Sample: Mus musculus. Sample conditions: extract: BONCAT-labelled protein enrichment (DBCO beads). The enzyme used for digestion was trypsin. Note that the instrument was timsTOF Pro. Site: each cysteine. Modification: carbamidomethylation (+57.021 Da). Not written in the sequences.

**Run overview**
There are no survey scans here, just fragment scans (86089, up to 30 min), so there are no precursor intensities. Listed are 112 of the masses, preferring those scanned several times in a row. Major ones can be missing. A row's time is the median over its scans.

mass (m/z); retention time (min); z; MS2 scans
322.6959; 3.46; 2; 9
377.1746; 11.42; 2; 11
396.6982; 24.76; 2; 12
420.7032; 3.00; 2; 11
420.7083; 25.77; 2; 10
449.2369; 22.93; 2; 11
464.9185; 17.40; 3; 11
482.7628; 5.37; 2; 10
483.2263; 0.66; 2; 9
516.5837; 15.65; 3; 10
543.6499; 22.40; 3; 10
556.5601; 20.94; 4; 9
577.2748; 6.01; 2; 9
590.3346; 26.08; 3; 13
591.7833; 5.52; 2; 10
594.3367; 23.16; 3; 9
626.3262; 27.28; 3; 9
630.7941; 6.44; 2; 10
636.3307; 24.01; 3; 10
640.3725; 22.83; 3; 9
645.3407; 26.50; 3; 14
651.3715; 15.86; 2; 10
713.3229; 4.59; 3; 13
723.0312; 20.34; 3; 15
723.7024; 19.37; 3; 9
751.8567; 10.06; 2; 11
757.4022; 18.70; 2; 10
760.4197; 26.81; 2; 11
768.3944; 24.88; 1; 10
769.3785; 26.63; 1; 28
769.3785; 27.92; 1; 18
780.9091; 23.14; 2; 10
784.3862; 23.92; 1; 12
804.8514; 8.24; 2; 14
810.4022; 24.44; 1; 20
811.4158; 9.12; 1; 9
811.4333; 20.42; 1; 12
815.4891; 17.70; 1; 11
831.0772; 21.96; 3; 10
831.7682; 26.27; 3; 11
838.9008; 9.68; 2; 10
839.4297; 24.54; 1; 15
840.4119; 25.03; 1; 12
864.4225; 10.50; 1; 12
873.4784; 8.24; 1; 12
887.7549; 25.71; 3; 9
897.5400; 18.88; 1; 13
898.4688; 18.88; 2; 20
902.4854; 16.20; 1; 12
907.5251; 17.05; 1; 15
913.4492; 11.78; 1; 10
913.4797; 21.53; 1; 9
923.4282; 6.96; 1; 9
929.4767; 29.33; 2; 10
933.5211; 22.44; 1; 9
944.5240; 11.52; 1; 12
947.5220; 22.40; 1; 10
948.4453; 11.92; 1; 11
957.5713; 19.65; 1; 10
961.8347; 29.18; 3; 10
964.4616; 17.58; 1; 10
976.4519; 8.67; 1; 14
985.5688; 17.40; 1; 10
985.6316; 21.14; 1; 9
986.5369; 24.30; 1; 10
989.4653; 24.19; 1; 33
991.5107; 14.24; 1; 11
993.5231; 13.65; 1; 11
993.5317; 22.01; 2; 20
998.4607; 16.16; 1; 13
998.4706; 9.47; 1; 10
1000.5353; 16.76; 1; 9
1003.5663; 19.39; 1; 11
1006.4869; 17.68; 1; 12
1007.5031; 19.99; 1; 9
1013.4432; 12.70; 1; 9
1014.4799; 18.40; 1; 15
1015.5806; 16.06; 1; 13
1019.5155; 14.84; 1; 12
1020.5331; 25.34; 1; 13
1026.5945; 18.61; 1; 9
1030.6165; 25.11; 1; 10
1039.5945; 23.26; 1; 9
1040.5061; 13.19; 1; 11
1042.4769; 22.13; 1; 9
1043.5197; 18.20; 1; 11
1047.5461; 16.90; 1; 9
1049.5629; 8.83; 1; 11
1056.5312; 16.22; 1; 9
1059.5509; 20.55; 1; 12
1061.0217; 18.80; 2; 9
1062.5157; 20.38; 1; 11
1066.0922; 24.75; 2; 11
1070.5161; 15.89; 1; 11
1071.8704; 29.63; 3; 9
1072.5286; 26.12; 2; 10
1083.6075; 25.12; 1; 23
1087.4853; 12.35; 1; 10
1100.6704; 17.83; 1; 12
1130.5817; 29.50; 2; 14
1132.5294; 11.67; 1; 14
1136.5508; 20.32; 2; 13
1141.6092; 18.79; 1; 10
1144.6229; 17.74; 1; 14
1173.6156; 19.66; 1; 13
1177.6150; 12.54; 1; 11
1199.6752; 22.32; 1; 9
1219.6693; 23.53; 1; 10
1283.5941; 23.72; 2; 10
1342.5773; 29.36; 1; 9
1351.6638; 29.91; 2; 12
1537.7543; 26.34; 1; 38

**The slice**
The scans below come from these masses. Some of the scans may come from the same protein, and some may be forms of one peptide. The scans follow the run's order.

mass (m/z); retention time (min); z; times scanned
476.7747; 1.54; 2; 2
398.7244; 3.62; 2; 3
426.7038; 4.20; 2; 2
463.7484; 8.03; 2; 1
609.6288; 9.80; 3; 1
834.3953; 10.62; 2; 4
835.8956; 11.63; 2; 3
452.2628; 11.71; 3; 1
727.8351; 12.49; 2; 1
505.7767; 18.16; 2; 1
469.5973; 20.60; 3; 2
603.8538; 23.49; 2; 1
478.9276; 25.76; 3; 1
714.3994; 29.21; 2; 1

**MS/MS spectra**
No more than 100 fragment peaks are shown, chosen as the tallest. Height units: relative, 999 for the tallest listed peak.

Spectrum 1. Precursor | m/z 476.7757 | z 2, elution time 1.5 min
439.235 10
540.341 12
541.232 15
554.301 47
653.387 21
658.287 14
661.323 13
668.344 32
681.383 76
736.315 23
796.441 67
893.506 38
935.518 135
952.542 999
Explained peaks: y5 = 554.30, y6 = 668.34, y7 = 796.44, b6 = 681.38, a6 = 653.39, p = 952.54
Proposed peptides:
  RKNPANPR - probable, 90%

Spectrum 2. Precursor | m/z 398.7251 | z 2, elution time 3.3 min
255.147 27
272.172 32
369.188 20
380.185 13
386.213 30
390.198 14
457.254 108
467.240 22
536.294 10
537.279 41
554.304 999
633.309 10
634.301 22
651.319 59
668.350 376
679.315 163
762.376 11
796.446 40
Explained peaks: y2 = 272.17, y3 = 386.21, y4 = 457.25, y5 = 554.30, y6 = 668.35, y2-17 = 255.15, y3-17 = 369.19, y5-17 = 537.28, y6-17 = 651.32, p = 796.45
Proposed peptides:
  KNPANPR - confident, 99%

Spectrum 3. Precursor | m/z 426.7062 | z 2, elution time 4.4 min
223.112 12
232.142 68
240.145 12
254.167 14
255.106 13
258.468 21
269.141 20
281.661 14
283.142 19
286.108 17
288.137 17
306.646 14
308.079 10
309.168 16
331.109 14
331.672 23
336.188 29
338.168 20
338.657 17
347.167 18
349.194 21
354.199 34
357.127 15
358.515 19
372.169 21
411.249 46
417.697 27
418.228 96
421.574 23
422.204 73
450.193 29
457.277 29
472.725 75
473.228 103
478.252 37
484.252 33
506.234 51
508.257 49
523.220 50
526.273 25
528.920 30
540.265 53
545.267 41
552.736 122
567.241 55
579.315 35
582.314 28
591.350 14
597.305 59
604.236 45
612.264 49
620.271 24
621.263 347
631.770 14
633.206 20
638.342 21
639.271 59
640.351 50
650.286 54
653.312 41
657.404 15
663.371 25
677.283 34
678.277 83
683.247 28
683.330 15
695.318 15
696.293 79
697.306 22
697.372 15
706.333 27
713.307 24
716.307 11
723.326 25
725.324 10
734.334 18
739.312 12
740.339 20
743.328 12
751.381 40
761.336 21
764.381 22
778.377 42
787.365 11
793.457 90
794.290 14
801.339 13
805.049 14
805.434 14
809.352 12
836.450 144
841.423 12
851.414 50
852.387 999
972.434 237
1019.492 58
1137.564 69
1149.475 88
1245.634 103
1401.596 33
Explained peaks: y2 = 232.14, y3 = 347.17, y5 = 639.27, b4 = 506.23, b5 = 621.26, b6 = 678.28, b5-17 = 604.24, a6 = 650.29, p-18^2 = 417.70
Proposed peptides:
  GREYDGR - likely, 80%

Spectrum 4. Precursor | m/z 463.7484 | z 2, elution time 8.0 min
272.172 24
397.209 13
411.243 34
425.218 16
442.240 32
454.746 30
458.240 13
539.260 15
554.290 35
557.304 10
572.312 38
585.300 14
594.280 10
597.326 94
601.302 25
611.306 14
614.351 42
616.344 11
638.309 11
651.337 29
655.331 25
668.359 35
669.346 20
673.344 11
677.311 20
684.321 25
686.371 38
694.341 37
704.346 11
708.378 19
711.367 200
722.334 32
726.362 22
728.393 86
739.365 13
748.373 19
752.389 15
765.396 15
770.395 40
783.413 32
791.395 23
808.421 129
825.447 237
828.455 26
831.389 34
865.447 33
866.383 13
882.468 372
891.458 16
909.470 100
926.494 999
Explained peaks: y2 = 272.17, y4 = 614.35, y5 = 728.39, y6 = 825.45, b5 = 655.33, b6 = 752.39, y3-17 = 411.24, y4-17 = 597.33, y5-17 = 711.37, y6-17 = 808.42, b5-17 = 638.31, p-18^2 = 454.75, p = 926.49, int(PNWRP) = 651.34
Proposed peptides:
  TPNWRPR - confident, 99%

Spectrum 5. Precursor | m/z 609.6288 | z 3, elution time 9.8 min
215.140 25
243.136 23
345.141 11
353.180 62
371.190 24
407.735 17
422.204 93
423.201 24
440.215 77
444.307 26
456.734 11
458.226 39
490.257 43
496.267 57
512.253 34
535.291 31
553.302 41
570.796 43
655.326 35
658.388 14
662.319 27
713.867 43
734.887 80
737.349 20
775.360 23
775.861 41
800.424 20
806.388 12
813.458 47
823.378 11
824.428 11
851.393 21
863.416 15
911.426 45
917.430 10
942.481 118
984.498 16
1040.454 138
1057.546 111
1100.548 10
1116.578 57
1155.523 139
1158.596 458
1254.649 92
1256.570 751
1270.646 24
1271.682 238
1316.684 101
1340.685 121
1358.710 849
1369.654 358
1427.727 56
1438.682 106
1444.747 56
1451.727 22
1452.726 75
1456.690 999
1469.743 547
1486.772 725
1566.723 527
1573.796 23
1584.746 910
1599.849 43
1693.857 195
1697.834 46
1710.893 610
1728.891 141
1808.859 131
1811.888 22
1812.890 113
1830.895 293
Explained peaks: y3 = 444.31, y6 = 824.43, y9 = 1155.52, y10 = 1256.57, y11 = 1369.65, y12 = 1456.69, y13 = 1584.75, y14 = 1697.83, b2 = 243.14, b3 = 371.19, b4 = 458.23, y9-98 = 1057.55, y10-98 = 1158.60, y11-98 = 1271.68, y12-98 = 1358.71, y12-18 = 1438.68, y13-98 = 1486.77, y13-18 = 1566.72, y14-98 = 1599.85, y14-98^2 = 800.42, b3-18 = 353.18, b4-18 = 440.22, b5-18 = 553.30, b6-17 = 655.33, a2 = 215.14
Proposed peptides:
  EIQSITDESRGS(+79.97)IRR - likely, 80%
  EIQSITDES(+79.97)RGSIRR - unlikely, 10%

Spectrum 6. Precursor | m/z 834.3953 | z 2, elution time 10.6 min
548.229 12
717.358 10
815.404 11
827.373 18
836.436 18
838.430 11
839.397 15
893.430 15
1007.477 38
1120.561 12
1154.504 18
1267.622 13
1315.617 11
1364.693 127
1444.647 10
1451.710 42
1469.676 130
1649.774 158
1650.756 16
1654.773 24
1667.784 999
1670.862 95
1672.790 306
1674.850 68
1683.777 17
Explained peaks: y8 = 893.43, y9 = 1007.48, y10 = 1120.56, y11 = 1267.62, y12 = 1364.69, y13 = 1451.71, b5 = 548.23, y13-18^2 = 717.36, p = 1667.78
Proposed peptides:
  ESSPFINSTDTEKGR - probable, 90%

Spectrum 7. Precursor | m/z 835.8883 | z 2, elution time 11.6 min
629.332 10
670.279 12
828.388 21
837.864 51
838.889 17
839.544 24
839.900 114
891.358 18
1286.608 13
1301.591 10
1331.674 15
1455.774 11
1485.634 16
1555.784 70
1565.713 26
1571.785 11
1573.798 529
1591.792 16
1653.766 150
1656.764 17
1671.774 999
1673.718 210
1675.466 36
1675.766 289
Explained peaks: -
Proposed peptides:
  EIQSITDESRGS(+79.97)IR - unlikely, 15%
  EIQSITDES(+79.97)RGSIR - unlikely, 15%
  EIQS(+79.97)ITDESRGSIR - unlikely, 10%

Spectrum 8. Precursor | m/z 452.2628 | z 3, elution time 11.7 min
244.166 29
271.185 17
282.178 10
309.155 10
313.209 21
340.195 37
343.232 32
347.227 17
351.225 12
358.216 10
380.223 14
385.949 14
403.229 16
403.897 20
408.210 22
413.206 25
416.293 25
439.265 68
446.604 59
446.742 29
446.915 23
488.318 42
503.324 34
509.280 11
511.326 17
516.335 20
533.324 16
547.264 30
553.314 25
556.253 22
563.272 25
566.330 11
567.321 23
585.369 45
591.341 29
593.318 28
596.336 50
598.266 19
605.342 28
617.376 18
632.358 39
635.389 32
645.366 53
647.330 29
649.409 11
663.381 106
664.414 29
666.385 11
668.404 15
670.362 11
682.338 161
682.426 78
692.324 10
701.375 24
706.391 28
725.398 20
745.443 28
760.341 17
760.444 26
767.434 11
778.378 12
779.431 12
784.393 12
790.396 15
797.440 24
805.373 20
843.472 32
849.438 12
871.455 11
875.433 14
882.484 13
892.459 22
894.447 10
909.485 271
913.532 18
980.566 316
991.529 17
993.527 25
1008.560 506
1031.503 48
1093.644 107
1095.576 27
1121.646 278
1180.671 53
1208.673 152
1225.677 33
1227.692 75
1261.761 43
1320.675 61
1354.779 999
Explained peaks: y3 = 347.23, y5 = 503.32, y6 = 632.36, y7 = 745.44, y9 = 913.53, b2 = 313.21, b8 = 909.49, b9 = 1008.56, b10 = 1121.65, b11 = 1208.67, y11-18 = 1180.67, b5-17 = 593.32, b6-17 = 706.39, b8-17 = 892.46, b8-17^2 = 446.74, b9-17 = 991.53, b11-17^2 = 596.34, a9 = 980.57, a10 = 1093.64, p = 1354.78, int(PAL) = 282.18
Proposed peptides:
  RREPALEGVLSK - confident, 99%

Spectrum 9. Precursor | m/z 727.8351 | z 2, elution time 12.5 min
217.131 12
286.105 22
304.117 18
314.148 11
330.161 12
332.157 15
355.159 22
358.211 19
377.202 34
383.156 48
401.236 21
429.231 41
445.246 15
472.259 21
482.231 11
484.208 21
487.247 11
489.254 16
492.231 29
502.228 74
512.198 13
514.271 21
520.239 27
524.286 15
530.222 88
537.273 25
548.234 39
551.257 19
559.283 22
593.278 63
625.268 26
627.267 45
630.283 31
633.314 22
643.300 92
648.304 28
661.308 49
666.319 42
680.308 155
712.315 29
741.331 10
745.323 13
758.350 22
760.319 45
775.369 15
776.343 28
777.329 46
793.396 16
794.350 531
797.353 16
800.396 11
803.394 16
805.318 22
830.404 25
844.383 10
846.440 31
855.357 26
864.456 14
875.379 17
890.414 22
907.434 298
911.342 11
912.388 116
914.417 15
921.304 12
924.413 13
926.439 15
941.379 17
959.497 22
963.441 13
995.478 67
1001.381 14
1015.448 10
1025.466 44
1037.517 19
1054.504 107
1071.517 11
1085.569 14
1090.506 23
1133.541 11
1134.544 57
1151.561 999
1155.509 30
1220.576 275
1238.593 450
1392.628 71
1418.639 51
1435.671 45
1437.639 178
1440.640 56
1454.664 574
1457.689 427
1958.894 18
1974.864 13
Relative to scan 6, this peptide measures about 213.12 Da lighter. Shared peaks include that scan's b5. Shifted by that mass: that scan's y8 to 680.31 (y6 here), y9 to 794.35 (y7 here), y10 to 907.43 (y8 here), y11 to 1054.50 (y9 here), y12 to 1151.56 (y10 here).
Explained peaks: y3 = 377.20, y4 = 492.23, y5 = 593.28, y6 = 680.31, y7 = 794.35, y8 = 907.43, y9 = 1054.50, y10 = 1151.56, y11 = 1238.59, b3 = 304.12, b5 = 548.23, b7 = 775.37, b9 = 963.44, y7-18 = 776.34, y7-17 = 777.33, y8-17 = 890.41, y10-18 = 1133.54, y10-17 = 1134.54, y11-18 = 1220.58, b3-18 = 286.11, b4-18 = 383.16, b5-18 = 530.22, b6-18 = 643.30, b8-18 = 844.38, a5 = 520.24, p = 1454.66, int(PFI) = 358.21, int(SPFI) = 445.25, int(PFINS) = 559.28
Proposed peptides:
  ESSPFINSTDTEK - confident, 99%

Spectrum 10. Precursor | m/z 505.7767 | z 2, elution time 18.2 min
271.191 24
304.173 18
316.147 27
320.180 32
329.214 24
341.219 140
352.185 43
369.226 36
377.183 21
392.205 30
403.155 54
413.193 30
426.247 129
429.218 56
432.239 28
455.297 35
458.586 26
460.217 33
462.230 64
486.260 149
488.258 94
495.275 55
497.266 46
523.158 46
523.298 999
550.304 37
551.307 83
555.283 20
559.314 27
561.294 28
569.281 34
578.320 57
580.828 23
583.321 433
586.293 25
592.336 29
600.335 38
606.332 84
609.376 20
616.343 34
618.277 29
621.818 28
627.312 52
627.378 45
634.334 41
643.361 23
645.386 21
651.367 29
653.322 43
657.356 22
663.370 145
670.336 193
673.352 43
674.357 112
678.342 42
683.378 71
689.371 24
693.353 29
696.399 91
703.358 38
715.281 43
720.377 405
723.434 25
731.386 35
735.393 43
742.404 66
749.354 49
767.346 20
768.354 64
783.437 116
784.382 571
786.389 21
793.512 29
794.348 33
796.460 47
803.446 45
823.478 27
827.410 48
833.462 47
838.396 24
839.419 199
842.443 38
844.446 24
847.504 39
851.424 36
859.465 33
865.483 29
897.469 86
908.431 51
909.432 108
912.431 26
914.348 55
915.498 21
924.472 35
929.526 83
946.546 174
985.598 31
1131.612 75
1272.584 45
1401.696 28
Explained peaks: y3 = 369.23, y4 = 426.25, y5 = 523.30, y6 = 670.34, y7 = 784.38, y8 = 897.47, b3 = 341.22, b4 = 488.26, y7-64 = 720.38, y7-17 = 767.35, y8-64 = 833.46, p-17^2 = 497.27
Proposed peptides:
  LLNM(+15.99)PGPPR - confident, 99%

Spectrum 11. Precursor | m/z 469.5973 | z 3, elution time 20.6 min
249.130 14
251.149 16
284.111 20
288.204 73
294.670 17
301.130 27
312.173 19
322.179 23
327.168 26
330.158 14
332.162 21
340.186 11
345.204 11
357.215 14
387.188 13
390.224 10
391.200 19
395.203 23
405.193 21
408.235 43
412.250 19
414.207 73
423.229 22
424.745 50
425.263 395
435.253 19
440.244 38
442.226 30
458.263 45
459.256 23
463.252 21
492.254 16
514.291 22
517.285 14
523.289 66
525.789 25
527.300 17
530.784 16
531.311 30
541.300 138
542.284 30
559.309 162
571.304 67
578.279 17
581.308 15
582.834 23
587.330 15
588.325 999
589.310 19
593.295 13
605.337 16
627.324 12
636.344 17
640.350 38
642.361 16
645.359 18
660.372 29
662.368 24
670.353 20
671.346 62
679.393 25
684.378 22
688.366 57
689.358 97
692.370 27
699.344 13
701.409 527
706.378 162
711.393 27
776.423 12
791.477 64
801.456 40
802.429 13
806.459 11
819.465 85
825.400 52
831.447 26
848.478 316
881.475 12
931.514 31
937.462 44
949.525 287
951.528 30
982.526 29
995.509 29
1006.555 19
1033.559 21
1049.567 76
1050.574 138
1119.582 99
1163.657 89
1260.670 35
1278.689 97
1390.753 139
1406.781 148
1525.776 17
Explained peaks: y2 = 288.20, y3 = 425.26, y4 = 588.33, y4^2 = 294.67, y5 = 701.41, y6 = 848.48, y6^2 = 424.75, y7 = 949.53, y8 = 1050.57, y8^2 = 525.79, y9 = 1163.66, y10 = 1278.69, b3 = 357.22, b4 = 458.26, b5 = 559.31, b6 = 706.38, b7 = 819.47, b8 = 982.53, b9 = 1119.58, y3-17 = 408.24, y4-17 = 571.30, y5-17 = 684.38, y6-17 = 831.45, y7-18 = 931.51, y8-17 = 1033.56, y10-18 = 1260.67, b3-17 = 340.19, b5-18 = 541.30, b5-17 = 542.28, b6-18 = 688.37, b6-17 = 689.36, b7-18 = 801.46, b7-17 = 802.43, a5 = 531.31, p = 1406.78, int(HL) = 251.15, int(YH) = 301.13, int(LTTF) = 463.25, int(LYHL) = 527.30
Proposed peptides:
  KDLTTFLYHLR - confident, 99%

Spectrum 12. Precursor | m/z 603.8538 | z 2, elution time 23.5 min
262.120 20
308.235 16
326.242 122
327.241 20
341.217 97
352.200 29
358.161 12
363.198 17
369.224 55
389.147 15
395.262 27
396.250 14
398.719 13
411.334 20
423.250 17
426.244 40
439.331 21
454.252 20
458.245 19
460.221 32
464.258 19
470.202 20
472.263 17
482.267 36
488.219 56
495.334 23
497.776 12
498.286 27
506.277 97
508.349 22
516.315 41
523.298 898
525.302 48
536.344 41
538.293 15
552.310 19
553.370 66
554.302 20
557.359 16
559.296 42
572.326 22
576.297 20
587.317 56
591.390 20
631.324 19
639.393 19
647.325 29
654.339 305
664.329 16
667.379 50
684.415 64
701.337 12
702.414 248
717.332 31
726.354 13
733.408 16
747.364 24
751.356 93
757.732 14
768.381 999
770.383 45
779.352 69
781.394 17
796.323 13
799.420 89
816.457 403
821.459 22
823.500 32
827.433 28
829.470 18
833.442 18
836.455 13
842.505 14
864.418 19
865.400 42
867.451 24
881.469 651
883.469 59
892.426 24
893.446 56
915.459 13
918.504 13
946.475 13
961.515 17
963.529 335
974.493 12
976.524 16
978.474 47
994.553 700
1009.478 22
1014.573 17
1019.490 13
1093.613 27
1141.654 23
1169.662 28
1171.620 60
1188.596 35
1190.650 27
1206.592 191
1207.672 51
Relative to scan 10, the neutral mass is about 196.15 Da heavier. Shared peaks include that scan's y3, y4 and y5. Shifted by that mass: scan 10's b4 to 684.42 (b6 here), y8 to 1093.61 (y10 here).
Explained peaks: y3 = 369.22, y4 = 426.24, y5 = 523.30, y6 = 654.34, y7 = 768.38, y8 = 881.47, y9 = 994.55, y9^2 = 497.78, y10 = 1093.61, b3 = 326.24, b4 = 439.33, b5 = 553.37, b6 = 684.42, y3-17 = 352.20, y5-17 = 506.28, y7-17 = 751.36, b3-18 = 308.24, b5-17 = 536.34, b6-17 = 667.38, b8-17 = 821.46, b9-17 = 918.50, b10-18 = 1014.57, a4 = 411.33, int(LLN) = 341.22
Proposed peptides:
  LVLLNMPGPPR - confident, 99%

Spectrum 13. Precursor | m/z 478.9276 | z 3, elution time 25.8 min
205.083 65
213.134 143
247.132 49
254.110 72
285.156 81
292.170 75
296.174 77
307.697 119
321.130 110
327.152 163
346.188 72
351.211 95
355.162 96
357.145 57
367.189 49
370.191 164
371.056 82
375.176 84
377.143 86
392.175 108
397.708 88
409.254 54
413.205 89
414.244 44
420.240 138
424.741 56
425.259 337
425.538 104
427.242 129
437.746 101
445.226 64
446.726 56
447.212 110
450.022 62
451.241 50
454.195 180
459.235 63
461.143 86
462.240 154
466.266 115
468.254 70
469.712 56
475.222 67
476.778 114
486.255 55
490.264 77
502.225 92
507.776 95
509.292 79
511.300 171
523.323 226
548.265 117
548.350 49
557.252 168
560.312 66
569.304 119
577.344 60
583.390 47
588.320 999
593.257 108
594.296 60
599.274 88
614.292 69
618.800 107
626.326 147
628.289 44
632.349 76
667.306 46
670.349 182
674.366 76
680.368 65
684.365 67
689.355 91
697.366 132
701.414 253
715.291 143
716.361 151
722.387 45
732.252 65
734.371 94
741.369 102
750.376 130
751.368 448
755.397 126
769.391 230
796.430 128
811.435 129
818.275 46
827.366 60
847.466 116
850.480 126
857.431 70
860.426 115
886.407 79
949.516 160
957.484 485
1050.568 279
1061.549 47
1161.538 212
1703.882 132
Relative to scan 11, this peptide measures about 27.99 Da heavier. Recurring here: scan 11's y3, y4, y5, y6^2, y7 and y8. Shifted by that mass: scan 11's b4 to 486.26, b6 to 734.37, b7 to 847.47.
Explained peaks: y3 = 425.26, y3^2 = 213.13, y4 = 588.32, y5 = 701.41, y5^2 = 351.21, y6^2 = 424.74, y7 = 949.52, y8 = 1050.57, b4 = 486.26, b6 = 734.37, b7 = 847.47, y7-18^2 = 466.27, b2-18 = 254.11, b4-18 = 468.25, b5-18 = 569.30, b6-18 = 716.36
Proposed peptides:
  (+27.99)-KDLTTFLYHLR - likely, 65%

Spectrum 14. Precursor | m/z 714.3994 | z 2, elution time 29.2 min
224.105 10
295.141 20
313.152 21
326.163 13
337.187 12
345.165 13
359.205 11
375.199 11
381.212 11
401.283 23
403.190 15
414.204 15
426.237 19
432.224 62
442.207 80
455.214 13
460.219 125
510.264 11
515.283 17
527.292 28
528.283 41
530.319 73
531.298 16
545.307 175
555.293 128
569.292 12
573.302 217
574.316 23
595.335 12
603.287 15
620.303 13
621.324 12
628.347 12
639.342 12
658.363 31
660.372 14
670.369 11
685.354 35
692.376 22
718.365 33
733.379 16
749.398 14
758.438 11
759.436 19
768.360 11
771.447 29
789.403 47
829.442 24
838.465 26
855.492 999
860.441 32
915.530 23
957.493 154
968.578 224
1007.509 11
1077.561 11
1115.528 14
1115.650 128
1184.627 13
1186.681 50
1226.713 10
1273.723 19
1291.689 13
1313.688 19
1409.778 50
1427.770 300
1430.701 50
Explained peaks: y3 = 401.28, y6 = 758.44, y7 = 855.49, y8 = 968.58, y9 = 1115.65, y10 = 1186.68, y11 = 1273.72, b4 = 313.15, b5 = 460.22, b6 = 573.30, b7 = 670.37, y7-17 = 838.47, y11-18^2 = 628.35, b3-18 = 224.11, b4-18 = 295.14, b5-18 = 442.21, b6-18 = 555.29, a5 = 432.22, a6 = 545.31, int(PVEE) = 455.21
Proposed peptides:
  GPSAFIPVEEILR - confident, 99%

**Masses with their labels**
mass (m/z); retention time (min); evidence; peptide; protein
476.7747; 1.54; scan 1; RKNPANPR; Slc12a5
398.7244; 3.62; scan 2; KNPANPR; Slc12a5
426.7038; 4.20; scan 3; GREYDGR (uncertain); Slc12a5, if the peptide is right
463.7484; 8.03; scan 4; TPNWRPR; Slc12a5 (or a close relative)
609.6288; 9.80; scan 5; EIQSITDESRGS(+79.97)IRR (site uncertain); Slc12a5
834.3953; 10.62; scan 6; ESSPFINSTDTEKGR; Slc12a5
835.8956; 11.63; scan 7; EIQSITDESRGS(+79.97)IR (only a guess); Slc12a5, if the peptide is right
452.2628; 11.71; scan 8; RREPALEGVLSK; Osbpl10
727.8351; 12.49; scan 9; ESSPFINSTDTEK; Slc12a5
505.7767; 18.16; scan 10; LLNM(+15.99)PGPPR; Slc12a5 (or a close relative)
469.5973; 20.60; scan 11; KDLTTFLYHLR; Slc12a5
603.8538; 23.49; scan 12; LVLLNMPGPPR; Slc12a5 (or a close relative)
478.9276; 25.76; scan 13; (+27.99)-KDLTTFLYHLR (uncertain); Slc12a5, if the peptide is right
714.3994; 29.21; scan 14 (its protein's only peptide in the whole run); GPSAFIPVEEILR; Sesn2 (rests on one peptide)

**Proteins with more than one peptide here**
- Scans 1, 2, 4, 5, 6, 9, 10, 11 and 12: 9 peptides of Solute carrier family 12 member 5 (Slc12a5, Q91V14). These scans cover residues 47-61, 607-613, 896-906, 952-973 and 1091-1101 of its 1138 residues. 3 of the peptides could also come from a close relative. Scans 3, 7 and 13 may belong here too.